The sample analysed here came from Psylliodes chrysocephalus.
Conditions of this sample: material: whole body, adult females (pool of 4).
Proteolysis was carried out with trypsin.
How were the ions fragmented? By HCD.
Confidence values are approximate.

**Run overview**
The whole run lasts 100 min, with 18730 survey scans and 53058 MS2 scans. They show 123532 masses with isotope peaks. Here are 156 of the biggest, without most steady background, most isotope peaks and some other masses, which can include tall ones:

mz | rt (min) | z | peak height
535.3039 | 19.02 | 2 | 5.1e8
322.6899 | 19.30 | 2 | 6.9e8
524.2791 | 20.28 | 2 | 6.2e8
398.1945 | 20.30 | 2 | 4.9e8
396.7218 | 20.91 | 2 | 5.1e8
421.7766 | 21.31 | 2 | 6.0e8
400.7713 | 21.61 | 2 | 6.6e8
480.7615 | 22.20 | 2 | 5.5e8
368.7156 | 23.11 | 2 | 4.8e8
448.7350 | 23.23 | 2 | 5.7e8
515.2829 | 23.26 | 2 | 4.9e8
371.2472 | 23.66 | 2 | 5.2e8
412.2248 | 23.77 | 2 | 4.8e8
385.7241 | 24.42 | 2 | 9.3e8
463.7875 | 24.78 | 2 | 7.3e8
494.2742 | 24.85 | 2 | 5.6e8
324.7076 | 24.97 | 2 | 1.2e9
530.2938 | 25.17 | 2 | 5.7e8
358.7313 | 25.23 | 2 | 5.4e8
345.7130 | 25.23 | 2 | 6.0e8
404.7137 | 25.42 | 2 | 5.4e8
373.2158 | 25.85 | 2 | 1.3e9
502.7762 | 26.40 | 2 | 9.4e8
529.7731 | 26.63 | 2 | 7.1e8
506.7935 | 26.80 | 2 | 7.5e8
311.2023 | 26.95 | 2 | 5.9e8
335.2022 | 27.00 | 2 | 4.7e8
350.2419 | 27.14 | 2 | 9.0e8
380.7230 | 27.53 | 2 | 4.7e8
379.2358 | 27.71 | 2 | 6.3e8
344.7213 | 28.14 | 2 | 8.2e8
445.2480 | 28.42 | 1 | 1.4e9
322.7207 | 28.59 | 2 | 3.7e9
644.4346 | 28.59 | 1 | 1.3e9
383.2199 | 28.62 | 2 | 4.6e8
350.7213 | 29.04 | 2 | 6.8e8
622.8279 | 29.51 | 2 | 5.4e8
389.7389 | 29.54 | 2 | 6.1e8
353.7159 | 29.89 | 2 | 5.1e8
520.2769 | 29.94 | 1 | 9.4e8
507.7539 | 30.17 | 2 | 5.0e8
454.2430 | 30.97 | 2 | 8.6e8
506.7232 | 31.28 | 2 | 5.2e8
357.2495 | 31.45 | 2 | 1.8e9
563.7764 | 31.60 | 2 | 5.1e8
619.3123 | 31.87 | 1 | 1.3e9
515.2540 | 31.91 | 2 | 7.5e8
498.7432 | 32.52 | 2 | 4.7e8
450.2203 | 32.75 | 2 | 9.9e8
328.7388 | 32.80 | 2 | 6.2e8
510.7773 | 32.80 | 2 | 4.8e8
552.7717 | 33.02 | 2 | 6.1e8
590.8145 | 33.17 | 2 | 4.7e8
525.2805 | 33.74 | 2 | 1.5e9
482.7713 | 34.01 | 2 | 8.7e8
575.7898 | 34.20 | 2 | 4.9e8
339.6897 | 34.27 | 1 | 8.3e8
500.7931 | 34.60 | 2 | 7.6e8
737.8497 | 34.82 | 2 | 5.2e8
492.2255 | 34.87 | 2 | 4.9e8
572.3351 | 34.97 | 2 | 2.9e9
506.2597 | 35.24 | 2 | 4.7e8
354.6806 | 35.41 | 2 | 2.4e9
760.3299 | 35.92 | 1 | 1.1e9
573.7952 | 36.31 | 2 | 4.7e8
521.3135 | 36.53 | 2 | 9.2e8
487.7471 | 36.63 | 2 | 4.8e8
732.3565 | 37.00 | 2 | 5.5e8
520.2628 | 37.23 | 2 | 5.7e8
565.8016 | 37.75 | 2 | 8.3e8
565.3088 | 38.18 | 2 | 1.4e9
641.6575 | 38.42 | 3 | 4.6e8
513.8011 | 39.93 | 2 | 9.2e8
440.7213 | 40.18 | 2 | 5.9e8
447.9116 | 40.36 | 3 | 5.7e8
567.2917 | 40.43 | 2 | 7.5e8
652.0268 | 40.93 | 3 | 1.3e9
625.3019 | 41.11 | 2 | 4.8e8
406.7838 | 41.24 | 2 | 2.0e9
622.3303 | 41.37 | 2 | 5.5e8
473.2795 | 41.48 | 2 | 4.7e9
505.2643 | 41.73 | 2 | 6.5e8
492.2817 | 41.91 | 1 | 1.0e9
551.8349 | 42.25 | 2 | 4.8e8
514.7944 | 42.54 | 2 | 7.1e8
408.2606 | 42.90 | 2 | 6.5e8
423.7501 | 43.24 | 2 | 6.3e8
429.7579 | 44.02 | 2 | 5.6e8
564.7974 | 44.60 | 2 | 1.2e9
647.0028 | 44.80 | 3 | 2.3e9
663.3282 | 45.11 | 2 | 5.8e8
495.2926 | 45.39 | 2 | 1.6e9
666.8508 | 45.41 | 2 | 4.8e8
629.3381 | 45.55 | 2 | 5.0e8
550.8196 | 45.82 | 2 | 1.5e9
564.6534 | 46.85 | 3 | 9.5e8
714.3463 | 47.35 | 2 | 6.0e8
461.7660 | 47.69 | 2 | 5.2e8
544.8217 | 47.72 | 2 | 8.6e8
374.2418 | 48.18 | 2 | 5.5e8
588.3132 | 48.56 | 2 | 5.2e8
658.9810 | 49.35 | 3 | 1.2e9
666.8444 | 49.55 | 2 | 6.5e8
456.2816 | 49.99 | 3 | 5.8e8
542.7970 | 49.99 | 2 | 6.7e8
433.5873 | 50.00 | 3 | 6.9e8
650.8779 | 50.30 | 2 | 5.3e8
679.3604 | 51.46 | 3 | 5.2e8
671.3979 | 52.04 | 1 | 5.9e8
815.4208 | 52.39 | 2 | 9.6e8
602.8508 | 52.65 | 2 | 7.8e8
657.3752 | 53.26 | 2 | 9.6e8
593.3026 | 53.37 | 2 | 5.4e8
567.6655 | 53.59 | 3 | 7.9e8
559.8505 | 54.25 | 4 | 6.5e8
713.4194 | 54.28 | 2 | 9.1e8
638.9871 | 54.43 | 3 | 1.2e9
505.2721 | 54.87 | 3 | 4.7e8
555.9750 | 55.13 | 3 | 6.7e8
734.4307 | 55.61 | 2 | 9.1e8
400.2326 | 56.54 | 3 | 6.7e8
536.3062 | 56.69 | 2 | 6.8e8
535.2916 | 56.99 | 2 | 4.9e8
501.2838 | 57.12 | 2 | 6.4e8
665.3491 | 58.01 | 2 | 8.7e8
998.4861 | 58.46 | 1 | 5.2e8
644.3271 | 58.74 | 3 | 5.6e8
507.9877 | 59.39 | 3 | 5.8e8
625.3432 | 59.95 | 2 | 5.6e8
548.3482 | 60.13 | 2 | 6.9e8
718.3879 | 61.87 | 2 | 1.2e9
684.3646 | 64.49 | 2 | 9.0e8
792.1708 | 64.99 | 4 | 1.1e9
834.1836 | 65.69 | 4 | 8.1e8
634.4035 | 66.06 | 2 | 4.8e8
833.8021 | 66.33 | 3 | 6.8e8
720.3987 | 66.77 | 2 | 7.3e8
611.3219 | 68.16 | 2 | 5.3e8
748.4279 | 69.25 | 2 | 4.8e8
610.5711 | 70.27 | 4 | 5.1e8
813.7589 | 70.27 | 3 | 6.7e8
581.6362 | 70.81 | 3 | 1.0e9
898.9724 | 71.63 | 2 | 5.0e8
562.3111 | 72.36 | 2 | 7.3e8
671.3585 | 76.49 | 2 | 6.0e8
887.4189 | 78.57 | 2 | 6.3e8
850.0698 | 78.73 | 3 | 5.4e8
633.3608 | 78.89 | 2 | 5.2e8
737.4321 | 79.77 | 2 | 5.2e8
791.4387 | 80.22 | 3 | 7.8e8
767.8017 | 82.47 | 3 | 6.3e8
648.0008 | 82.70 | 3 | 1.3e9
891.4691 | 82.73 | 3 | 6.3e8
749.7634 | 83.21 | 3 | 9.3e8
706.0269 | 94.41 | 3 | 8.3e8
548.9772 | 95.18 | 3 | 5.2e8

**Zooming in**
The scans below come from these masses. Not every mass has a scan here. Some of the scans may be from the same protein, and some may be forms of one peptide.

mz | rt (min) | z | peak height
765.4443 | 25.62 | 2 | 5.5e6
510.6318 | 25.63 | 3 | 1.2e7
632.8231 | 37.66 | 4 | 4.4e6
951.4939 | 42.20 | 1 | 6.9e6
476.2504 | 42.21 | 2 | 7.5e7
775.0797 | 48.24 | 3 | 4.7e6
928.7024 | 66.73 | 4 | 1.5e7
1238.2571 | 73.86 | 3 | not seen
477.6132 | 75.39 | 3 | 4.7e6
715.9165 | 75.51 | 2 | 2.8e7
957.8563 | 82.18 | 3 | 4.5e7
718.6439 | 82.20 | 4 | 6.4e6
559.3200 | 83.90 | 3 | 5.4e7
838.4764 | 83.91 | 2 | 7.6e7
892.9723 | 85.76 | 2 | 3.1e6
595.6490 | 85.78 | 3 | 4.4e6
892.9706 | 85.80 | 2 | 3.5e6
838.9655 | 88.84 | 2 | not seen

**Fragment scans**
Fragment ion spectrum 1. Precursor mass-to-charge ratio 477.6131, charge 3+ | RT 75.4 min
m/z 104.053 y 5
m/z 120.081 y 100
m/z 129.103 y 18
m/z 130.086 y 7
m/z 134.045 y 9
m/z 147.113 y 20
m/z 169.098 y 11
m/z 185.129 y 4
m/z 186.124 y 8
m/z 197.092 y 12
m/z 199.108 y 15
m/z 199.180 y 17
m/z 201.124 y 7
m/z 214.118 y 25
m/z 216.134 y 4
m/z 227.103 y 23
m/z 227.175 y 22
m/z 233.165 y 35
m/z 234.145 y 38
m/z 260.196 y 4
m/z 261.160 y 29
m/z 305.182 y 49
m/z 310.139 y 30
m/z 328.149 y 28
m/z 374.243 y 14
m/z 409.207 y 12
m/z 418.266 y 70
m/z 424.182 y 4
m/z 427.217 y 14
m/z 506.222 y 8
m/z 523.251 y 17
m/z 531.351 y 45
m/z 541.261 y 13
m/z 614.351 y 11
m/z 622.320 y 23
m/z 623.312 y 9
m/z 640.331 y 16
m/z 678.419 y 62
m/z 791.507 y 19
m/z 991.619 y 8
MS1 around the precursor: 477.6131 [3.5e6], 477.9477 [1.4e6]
Likeliest peptide: VNPETVLFIIASK - very strong, 99%
From: Glucose-6-phosphate isomerase (PSYICH_LOCUS11552, A0A9P0CXS1)
Ions assigned:
120.081: Imm-F
418.266: y4
678.419: y6
305.182: y3
531.351: y5
234.145: y2
233.165: internal-LF-CO
310.139: internal-PET-H2O
261.160: internal-LF
328.149: internal-PET
214.118: b2
622.320: b6-H2O
227.103: internal-PE
227.175: internal-II
147.113: y1
791.507: y7
129.103: y1-H2O
523.251: b5-H2O
199.180: internal-II-CO
640.331: b6
199.108: internal-PE-CO
374.243: internal-LFI
427.217: internal-PETV
541.261: b5
197.092: b2-NH3
991.619: y9
186.124: a2
201.124: y4-NH3 2+
130.086: y1-NH3
216.134: y2-H2O
185.129: internal-IA

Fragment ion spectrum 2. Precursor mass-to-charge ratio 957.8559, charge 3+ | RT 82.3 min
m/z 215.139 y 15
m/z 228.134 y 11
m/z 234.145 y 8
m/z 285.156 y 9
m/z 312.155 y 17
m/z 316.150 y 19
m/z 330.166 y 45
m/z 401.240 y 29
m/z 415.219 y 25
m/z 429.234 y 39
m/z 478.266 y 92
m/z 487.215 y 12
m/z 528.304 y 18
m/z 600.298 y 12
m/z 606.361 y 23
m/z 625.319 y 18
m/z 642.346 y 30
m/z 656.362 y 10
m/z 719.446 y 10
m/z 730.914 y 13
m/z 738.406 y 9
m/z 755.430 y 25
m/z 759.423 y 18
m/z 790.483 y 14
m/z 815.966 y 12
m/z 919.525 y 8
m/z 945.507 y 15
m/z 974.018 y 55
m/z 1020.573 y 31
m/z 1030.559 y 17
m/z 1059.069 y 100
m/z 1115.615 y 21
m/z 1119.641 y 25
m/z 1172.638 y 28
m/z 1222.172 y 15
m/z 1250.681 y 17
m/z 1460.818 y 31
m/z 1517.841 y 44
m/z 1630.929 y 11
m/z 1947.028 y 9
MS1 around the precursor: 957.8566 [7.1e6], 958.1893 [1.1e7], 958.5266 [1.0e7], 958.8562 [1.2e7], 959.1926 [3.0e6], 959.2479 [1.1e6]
Likeliest peptide: ITDVVNIGIGGSDLGPLMVTEALKPFSK - very strong, 99%
From: Glucose-6-phosphate isomerase (PSYICH_LOCUS11552, A0A9P0CXS1)
Ions assigned:
1059.069: y21 2+
478.266: y4
974.018: y19 2+
330.166: b3
1517.841: y14
429.234: b4
1020.573: y9
1460.818: y13
642.346: b6
401.240: a4
1172.638: y23 2+
415.219: internal-TDVV
755.430: b7
1119.641: y10
606.361: y5
1115.615: y22 2+
316.150: internal-TDV
625.319: b6-NH3
528.304: b5
759.423: y14 2+
312.155: b3-H2O
1250.681: y11
1030.559: y20 2+
945.507: y18 2+
215.139: b2
1222.172: y24 2+
790.483: y7
730.914: y13 2+
815.966: y15 2+
228.134: internal-NI
1630.929: y15
719.446: y6
738.406: b7-NH3
1947.028: y19
285.156: internal-NIG
919.525: y8
234.145: y2

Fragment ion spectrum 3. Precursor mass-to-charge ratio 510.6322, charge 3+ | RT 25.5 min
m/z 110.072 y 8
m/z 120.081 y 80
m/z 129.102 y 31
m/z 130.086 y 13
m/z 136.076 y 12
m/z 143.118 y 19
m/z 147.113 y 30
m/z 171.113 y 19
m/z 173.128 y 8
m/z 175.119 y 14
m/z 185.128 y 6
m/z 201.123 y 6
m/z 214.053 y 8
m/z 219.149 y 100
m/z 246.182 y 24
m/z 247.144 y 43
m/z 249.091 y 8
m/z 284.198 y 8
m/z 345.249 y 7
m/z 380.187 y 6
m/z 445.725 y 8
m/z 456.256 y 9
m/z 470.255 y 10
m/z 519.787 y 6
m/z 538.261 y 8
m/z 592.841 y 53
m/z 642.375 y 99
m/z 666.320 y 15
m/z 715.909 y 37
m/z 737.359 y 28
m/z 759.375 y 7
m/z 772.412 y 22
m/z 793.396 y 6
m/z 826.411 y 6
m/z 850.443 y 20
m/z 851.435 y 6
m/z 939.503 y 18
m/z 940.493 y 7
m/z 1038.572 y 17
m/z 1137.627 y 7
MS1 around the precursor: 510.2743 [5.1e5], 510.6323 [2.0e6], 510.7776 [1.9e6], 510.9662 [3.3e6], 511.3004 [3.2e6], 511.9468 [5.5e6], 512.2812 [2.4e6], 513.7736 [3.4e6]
Likeliest peptide: VFVGNRPTNSIVVK - strong, 90%
From: Glucose-6-phosphate isomerase (PSYICH_LOCUS11552, A0A9P0CXS1)
Ions assigned:
219.149: a2
642.375: y12 2+
120.081: Imm-F
592.841: y11 2+
247.144: b2
715.909: y13 2+
129.102: y1-H2O
147.113: y1
246.182: y2
130.086: y1-NH3
173.128: y3 2+
345.249: y3
201.123: internal-SI
Probable co-eluting peptide: AVIAQSFER (2+), giving b2 171.113, y1 175.119, b3 284.198, y4 538.261, y5 666.320, y6 737.359, y7 850.443

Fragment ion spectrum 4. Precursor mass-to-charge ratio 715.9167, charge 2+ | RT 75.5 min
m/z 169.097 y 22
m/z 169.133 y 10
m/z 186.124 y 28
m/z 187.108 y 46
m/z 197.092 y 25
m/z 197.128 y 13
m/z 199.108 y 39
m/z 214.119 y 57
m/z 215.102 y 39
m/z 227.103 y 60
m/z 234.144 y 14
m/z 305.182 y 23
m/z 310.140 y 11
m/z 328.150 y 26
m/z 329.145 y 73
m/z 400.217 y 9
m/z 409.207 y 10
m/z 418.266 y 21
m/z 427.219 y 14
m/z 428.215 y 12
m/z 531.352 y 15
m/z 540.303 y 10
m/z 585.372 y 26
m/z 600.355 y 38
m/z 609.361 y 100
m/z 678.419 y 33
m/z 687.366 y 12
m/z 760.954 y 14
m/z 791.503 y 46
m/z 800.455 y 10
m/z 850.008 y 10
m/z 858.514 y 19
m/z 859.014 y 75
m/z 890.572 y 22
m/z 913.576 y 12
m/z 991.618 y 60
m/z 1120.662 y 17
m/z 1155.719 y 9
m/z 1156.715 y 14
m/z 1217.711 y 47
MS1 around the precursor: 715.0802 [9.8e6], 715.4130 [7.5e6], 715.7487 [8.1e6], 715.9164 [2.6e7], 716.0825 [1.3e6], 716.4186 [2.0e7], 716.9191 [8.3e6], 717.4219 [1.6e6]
Same neutral mass as scan 1, in a different charge state and at about the same time. The peaks in common include scan 1's b2, y2, y3, y4, y5, y6, y7 and y9.
Likeliest peptide: VNPETVLFIIASK - very strong, 99%
From: Glucose-6-phosphate isomerase (PSYICH_LOCUS11552, A0A9P0CXS1)
Ions assigned:
609.361: y11 2+
227.103: internal-PE
991.618: y9
214.119: b2
1217.711: y11
791.503: y7
199.108: internal-PE-CO
600.355: y11-H2O 2+
678.419: y6
186.124: a2
328.150: internal-PET
197.092: b2-NH3
305.182: y3
890.572: y8
418.266: y4
1120.662: y10
531.352: y5
234.144: y2
427.219: internal-PETV
310.140: internal-PET-H2O
540.303: internal-PETVL

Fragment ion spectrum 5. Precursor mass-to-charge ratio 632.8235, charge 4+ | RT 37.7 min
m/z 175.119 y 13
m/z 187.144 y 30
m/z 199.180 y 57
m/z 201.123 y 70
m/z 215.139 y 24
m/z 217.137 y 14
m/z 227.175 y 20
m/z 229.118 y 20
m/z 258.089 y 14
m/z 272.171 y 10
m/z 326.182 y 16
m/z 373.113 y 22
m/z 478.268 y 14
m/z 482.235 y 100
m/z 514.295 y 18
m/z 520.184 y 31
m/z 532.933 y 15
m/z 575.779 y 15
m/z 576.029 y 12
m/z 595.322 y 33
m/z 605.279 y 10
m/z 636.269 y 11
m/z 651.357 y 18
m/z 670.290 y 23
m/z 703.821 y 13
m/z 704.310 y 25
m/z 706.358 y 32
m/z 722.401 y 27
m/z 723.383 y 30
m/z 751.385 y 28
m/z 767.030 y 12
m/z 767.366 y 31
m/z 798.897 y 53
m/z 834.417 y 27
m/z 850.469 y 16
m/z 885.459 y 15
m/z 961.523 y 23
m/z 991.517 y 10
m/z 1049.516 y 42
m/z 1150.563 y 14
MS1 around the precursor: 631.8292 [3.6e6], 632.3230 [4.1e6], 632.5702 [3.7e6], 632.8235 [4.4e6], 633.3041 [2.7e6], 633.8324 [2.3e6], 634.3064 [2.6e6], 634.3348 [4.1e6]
Likeliest peptide: IIPC[+57.0215]DFIAPAESHNPISSGVHHK selected as M+2 - weak, 60%; else none of these - weak, 40%
From: Glucose-6-phosphate isomerase (PSYICH_LOCUS11552, A0A9P0CXS1), if the peptide is right
Ions assigned:
199.180: a2
798.897: y15 2+
520.184: internal-PC[+57.0215]DF
767.366: y21 3+
751.385: y7
834.417: y16 2+
704.310: internal-PC[+57.0215]DFIA
961.523: y9
227.175: b2
575.779: y21 4+
532.933: y15 3+
576.029: y21 4+ isotope

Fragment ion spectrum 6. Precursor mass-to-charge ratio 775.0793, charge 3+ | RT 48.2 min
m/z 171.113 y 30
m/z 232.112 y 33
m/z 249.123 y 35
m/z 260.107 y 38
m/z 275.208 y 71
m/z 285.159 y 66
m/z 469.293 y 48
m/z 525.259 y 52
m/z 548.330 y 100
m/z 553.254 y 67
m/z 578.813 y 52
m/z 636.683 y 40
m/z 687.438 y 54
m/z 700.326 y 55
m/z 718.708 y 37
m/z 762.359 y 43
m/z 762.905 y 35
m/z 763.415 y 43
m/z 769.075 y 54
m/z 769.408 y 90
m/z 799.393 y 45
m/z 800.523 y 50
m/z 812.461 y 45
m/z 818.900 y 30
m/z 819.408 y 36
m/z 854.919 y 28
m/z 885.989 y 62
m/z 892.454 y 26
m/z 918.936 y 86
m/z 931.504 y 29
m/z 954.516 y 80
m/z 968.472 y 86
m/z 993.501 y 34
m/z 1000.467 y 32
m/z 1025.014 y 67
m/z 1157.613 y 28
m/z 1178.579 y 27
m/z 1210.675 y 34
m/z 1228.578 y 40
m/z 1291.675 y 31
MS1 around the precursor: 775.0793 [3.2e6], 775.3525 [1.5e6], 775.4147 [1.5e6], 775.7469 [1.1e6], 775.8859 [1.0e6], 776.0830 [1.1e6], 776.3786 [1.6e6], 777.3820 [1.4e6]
Likeliest peptide: GLNMHFVSNIDGTHLAEVLKK - very strong, 99%
From: Glucose-6-phosphate isomerase (PSYICH_LOCUS11552, A0A9P0CXS1)
Ions assigned:
548.330: y10 2+
769.408: p-NH3 3+
918.936: b17 2+
968.472: b18 2+
954.516: y17 2+
275.208: y2
553.254: b5
1025.014: b19 2+
285.159: b3
885.989: y16 2+
700.326: b6
687.438: y6
769.075: p-H2O 3+
525.259: a5
800.523: y7
469.293: y8 2+
799.393: b7
812.461: y15 2+
762.359: b14 2+
1228.578: b11
819.408: b15 2+ isotope
1210.675: y11
1000.467: b9
171.113: b2
818.900: b15 2+

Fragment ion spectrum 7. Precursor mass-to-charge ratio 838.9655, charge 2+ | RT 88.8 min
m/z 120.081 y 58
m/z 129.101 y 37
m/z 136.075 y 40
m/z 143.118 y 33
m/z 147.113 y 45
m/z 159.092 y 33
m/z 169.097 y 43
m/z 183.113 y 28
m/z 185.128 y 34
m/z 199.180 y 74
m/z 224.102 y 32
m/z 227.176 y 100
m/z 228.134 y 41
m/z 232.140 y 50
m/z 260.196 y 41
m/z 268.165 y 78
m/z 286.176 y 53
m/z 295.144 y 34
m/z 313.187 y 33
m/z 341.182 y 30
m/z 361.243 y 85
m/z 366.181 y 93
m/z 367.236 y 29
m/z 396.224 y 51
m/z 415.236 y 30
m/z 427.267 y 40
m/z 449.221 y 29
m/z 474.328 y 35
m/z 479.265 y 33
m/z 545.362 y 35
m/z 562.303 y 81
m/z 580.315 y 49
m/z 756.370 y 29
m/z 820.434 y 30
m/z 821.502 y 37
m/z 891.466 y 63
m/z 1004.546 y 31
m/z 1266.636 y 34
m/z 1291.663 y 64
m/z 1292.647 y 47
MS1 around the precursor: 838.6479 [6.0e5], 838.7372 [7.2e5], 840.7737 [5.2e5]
Likeliest peptide: LLLAN[+0.9840]FLAQTEALMK - strong, 85%; else none of these - very weak, 15%
From: Glucose-6-phosphate isomerase (PSYICH_LOCUS11552, A0A9P0CXS1)
Ions assigned:
227.176: b2
199.180: a2
891.466: y8
120.081: Imm-F
147.113: y1
129.101: y1-H2O
1266.636: y11
313.187: internal-LAQ
1004.546: y9
820.434: y7

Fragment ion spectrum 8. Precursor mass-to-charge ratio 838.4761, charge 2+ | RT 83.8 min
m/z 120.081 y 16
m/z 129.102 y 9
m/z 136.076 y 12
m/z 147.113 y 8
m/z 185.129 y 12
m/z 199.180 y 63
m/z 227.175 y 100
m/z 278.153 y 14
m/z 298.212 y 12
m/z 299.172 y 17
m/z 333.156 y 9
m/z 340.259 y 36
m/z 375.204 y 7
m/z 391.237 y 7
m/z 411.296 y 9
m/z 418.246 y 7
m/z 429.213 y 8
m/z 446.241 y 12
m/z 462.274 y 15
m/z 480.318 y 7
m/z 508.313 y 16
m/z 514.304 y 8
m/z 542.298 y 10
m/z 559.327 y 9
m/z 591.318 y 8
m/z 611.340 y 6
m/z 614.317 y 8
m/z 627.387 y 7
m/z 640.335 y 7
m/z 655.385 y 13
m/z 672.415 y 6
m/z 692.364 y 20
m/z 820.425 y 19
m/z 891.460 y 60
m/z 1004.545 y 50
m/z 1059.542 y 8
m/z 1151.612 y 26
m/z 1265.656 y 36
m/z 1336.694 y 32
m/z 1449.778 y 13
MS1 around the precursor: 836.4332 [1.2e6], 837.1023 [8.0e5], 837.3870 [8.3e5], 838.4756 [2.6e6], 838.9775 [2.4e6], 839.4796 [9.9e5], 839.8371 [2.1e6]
Relative to scan 7, this peptide measures about 0.98 Da lighter. Recurring here: scan 7's b2, y1, y7, y8 and y9. Shifted by that mass: scan 7's y11 to 1265.656.
Likeliest peptide: LLLANFLAQTEALMK - very strong, 99%
From: Glucose-6-phosphate isomerase (PSYICH_LOCUS11552, A0A9P0CXS1)
Ions assigned:
227.175: b2
199.180: a2
891.460: y8
1004.545: y9
1265.656: y11
340.259: b3
1336.694: y12
1151.612: y10
692.364: y6
820.425: y7
299.172: internal-LAN
508.313: b5-NH3
120.081: Imm-F
462.274: y4
278.153: y2
655.385: b6-NH3
1449.778: y13
298.212: internal-LLA
446.241: internal-LANF
185.129: internal-LA
333.156: internal-ANF
129.102: y1-H2O
411.296: b4
147.113: y1
591.318: y5
375.204: internal-NFL
391.237: y3
672.415: b6

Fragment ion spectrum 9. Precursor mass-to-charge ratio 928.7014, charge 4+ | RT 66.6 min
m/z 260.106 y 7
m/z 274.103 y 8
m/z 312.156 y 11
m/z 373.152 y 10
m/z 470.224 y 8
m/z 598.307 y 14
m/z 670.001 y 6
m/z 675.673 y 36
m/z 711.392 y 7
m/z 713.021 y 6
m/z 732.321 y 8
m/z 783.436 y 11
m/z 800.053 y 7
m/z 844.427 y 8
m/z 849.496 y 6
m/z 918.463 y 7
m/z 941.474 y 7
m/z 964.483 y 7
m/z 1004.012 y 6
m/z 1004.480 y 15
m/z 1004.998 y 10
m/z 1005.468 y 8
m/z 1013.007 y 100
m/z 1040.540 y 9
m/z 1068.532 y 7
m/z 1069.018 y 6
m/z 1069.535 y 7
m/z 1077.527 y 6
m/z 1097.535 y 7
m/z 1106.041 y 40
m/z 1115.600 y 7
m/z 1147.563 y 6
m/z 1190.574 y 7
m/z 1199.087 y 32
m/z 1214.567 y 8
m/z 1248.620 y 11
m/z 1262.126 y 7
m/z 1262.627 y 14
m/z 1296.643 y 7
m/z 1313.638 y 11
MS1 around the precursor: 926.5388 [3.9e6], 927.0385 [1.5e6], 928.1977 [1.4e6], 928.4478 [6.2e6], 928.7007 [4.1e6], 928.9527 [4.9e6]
Likeliest peptide: SGEPVDFNTGPIVWGEPGTNGQHAFYQLIHQGTR selected as M+2 - strong, 90%
From: Glucose-6-phosphate isomerase (PSYICH_LOCUS11552, A0A9P0CXS1)
Ions assigned:
1013.007: y18 2+
1106.041: y20 2+
675.673: y18 3+
1199.087: y21 2+
598.307: y5
1313.638: b13
312.156: internal-PVD
1248.620: y22 2+
373.152: internal-WGE
470.224: b5
732.321: b7
1214.567: b12
274.103: b3
1115.600: y9
1296.643: y23-NH3 2+
964.483: y17 2+
1190.574: y21-NH3 2+
1097.535: y20-NH3 2+
711.392: y6
1068.532: y19-H2O 2+
1069.018: y19-NH3 2+
1077.527: y19 2+

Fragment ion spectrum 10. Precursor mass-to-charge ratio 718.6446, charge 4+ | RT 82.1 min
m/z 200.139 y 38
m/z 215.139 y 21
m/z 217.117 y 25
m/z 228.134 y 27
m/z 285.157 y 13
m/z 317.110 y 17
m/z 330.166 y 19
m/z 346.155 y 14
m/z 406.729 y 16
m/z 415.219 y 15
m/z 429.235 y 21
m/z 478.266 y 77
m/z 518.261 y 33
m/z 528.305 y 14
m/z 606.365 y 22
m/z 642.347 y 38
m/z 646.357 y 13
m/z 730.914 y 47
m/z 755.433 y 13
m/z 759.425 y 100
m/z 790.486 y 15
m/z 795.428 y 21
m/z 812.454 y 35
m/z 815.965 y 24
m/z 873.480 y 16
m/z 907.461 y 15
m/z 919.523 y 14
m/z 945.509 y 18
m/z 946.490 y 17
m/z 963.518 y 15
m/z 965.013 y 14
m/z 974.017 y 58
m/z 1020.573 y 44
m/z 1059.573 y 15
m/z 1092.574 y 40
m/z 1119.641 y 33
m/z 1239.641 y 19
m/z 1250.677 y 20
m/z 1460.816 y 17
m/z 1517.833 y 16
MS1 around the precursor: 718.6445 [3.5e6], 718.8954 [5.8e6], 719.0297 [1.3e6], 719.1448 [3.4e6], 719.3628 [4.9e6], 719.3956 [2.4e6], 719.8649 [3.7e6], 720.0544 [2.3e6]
The same neutral mass as scan 2, in a different charge state and at about the same time. Recurring here: scan 2's y11, y13, y13 2+, y14, y14 2+, y15 2+, y18 2+ and y19 2+.
Likeliest peptide: ITDVVNIGIGGSDLGPLMVTEALKPFSK - very strong, 99%
From: Glucose-6-phosphate isomerase (PSYICH_LOCUS11552, A0A9P0CXS1)
Ions assigned:
759.425: y14 2+
478.266: y4
974.017: y19 2+
730.914: y13 2+
1020.573: y9
642.347: b6
200.139: internal-NI-CO
812.454: b8
1119.641: y10
228.134: internal-NI
217.117: y2-NH3
815.965: y15 2+
606.365: y5
429.235: b4
215.139: b2
795.428: b8-NH3
1250.677: y11
330.166: b3
945.509: y18 2+
317.110: internal-GGSD
1460.816: y13
1517.833: y14
873.480: y16 2+
415.219: internal-TDVV
790.486: y7
528.305: b5
919.523: y8
965.013: y19-H2O 2+
755.433: b7
285.157: internal-NIG

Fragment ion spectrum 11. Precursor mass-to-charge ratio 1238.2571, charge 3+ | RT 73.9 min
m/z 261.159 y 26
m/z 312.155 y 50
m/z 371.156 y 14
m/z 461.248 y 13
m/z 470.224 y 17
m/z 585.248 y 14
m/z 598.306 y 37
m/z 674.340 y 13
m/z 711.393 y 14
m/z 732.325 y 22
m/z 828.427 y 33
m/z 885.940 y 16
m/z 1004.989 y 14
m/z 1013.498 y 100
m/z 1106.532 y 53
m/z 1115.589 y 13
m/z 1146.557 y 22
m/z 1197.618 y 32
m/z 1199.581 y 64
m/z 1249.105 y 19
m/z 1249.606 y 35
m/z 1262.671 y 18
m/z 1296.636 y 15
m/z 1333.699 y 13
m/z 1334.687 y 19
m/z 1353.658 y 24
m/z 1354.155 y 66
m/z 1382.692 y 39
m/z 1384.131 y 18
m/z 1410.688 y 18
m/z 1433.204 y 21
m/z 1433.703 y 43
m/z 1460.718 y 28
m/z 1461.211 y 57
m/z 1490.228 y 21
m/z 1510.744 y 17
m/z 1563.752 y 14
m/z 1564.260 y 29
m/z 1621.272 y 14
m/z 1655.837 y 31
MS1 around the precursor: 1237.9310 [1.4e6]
Likeliest peptide: SGEPVDFNTGPIVWGEPGTN[+0.9840]GQHAFYQLIHQGTR selected as M+2 - strong, 90%
From: Glucose-6-phosphate isomerase (PSYICH_LOCUS11552, A0A9P0CXS1)
Ions assigned:
1013.498: y18 2+
1354.155: y24 2+
1199.581: y21 2+
1106.532: y20 2+
312.155: internal-PVD
1433.703: y26 2+ isotope
1382.692: y25 2+
598.306: y5
1249.606: y22 2+ isotope
828.427: y14 2+
1655.837: y14
1564.260: y28 2+ isotope
1146.557: y31 3+
732.325: b7
1490.228: y27 2+
1433.204: y26 2+
1249.105: y22 2+
1262.671: y10
470.224: b5
885.940: y15 2+
1004.989: y18-NH3 2+
371.156: b4
711.393: y6
585.248: b6
1563.752: y28 2+
1621.272: y29 2+
1115.589: y9
1333.699: y11
461.248: y4

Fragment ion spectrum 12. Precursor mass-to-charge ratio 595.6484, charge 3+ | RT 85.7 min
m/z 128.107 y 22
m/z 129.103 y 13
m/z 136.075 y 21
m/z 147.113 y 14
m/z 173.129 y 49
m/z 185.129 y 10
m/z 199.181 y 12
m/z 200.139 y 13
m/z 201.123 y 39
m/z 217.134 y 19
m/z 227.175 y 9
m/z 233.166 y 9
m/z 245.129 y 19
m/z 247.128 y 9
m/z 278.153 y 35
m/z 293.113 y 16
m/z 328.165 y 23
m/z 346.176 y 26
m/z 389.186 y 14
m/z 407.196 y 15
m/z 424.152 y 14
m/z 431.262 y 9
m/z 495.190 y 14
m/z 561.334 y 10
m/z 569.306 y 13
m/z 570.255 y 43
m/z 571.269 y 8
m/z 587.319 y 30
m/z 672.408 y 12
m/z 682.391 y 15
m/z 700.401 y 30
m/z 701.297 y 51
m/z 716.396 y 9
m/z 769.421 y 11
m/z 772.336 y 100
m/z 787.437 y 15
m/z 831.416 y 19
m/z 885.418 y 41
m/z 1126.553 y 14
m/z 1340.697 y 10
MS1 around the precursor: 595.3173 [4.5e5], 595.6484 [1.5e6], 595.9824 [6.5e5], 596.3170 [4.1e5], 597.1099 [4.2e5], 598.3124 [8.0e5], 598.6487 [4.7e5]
Likeliest peptide: VTPFTLGALIAMYEMK - very strong, 99%
From: Glucose-6-phosphate isomerase (PSYICH_LOCUS11552, A0A9P0CXS1)
Ions assigned:
772.336: y6
701.297: y5
173.129: a2
570.255: y4
885.418: y7
201.123: b2
278.153: y2
587.319: internal-PFTLGA
346.176: internal-TPF
328.165: internal-TPF-H2O
136.075: Imm-Y
245.129: internal-PF
217.134: internal-PF-CO
293.113: internal-YE
407.196: y3
787.437: b8
495.190: internal-AMYE
147.113: y1
1126.553: y10
424.152: internal-MYE
389.186: y3-H2O
129.103: y1-H2O
199.181: internal-LI-CO
769.421: b8-H2O
1340.697: y12
185.129: internal-AL
227.175: internal-LI
716.396: b7

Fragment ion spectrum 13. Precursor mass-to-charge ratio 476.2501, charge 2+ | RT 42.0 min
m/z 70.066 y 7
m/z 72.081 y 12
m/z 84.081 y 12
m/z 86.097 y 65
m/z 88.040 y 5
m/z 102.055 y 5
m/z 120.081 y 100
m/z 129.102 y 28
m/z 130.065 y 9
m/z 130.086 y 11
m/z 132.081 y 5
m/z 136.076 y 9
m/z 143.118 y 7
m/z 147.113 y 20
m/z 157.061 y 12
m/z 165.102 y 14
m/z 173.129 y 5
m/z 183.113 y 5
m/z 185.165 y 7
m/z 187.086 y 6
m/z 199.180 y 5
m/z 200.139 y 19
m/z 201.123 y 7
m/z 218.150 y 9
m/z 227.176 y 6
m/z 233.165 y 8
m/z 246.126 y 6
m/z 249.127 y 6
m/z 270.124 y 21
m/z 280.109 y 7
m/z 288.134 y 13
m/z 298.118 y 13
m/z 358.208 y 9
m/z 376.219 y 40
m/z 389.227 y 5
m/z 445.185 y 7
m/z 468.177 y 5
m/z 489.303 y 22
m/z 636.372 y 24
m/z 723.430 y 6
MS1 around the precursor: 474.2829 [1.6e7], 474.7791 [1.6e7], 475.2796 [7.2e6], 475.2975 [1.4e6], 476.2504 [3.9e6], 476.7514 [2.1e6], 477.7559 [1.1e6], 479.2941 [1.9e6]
Likeliest peptide: EWFLGTAK - strong, 95%
From: Glucose-6-phosphate isomerase (PSYICH_LOCUS11552, A0A9P0CXS1)
Ions assigned:
120.081: Imm-F
86.097: Imm-L/I
376.219: y4
129.102: y1-H2O
636.372: y6
489.303: y5
147.113: y1
200.139: y2-H2O
288.134: a2
298.118: b2-H2O
84.081: Imm-K-NH3
130.086: y1-NH3
358.208: y4-H2O
218.150: y2
445.185: b3-H2O
201.123: y2-NH3
102.055: a1

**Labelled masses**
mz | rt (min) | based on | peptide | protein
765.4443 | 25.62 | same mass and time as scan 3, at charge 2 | VFVGNRPTNSIVVK | Glucose-6-phosphate isomerase (A0A9P0CXS1)
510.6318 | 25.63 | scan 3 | VFVGNRPTNSIVVK | Glucose-6-phosphate isomerase (A0A9P0CXS1)
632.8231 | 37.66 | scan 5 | IIPC[+57.0215]DFIAPAESHNPISSGVHHK selected as M+2 (uncertain) | Glucose-6-phosphate isomerase (A0A9P0CXS1), if the peptide is right
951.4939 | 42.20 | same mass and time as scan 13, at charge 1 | EWFLGTAK | Glucose-6-phosphate isomerase (A0A9P0CXS1)
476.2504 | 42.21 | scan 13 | EWFLGTAK | Glucose-6-phosphate isomerase (A0A9P0CXS1)
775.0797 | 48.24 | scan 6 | GLNMHFVSNIDGTHLAEVLKK | Glucose-6-phosphate isomerase (A0A9P0CXS1)
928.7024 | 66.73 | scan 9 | SGEPVDFNTGPIVWGEPGTNGQHAFYQLIHQGTR selected as M+2 | Glucose-6-phosphate isomerase (A0A9P0CXS1)
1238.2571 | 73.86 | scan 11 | SGEPVDFNTGPIVWGEPGTN[+0.9840]GQHAFYQLIHQGTR selected as M+2 | Glucose-6-phosphate isomerase (A0A9P0CXS1)
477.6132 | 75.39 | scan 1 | VNPETVLFIIASK | Glucose-6-phosphate isomerase (A0A9P0CXS1)
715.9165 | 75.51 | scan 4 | VNPETVLFIIASK | Glucose-6-phosphate isomerase (A0A9P0CXS1)
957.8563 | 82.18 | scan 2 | ITDVVNIGIGGSDLGPLMVTEALKPFSK | Glucose-6-phosphate isomerase (A0A9P0CXS1)
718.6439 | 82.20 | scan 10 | ITDVVNIGIGGSDLGPLMVTEALKPFSK | Glucose-6-phosphate isomerase (A0A9P0CXS1)
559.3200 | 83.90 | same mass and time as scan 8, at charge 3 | LLLANFLAQTEALMK | Glucose-6-phosphate isomerase (A0A9P0CXS1)
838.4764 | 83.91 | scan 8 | LLLANFLAQTEALMK | Glucose-6-phosphate isomerase (A0A9P0CXS1)
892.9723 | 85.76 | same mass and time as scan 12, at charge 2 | VTPFTLGALIAMYEMK | Glucose-6-phosphate isomerase (A0A9P0CXS1)
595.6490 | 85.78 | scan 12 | VTPFTLGALIAMYEMK | Glucose-6-phosphate isomerase (A0A9P0CXS1)
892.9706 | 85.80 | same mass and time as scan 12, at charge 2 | VTPFTLGALIAMYEMK | Glucose-6-phosphate isomerase (A0A9P0CXS1)
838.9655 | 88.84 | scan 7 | LLLAN[+0.9840]FLAQTEALMK | Glucose-6-phosphate isomerase (A0A9P0CXS1)

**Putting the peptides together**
- Scans 1, 2, 3, 4, 6, 7, 8, 9, 10, 11, 12 and 13: 8 peptides of Glucose-6-phosphate isomerase (PSYICH_LOCUS11552, A0A9P0CXS1). These scans cover residues 153-214, 230-237, 370-403, 427-441, 470-483 and 485-500 of its 571 residues. Scan 5 may belong here too.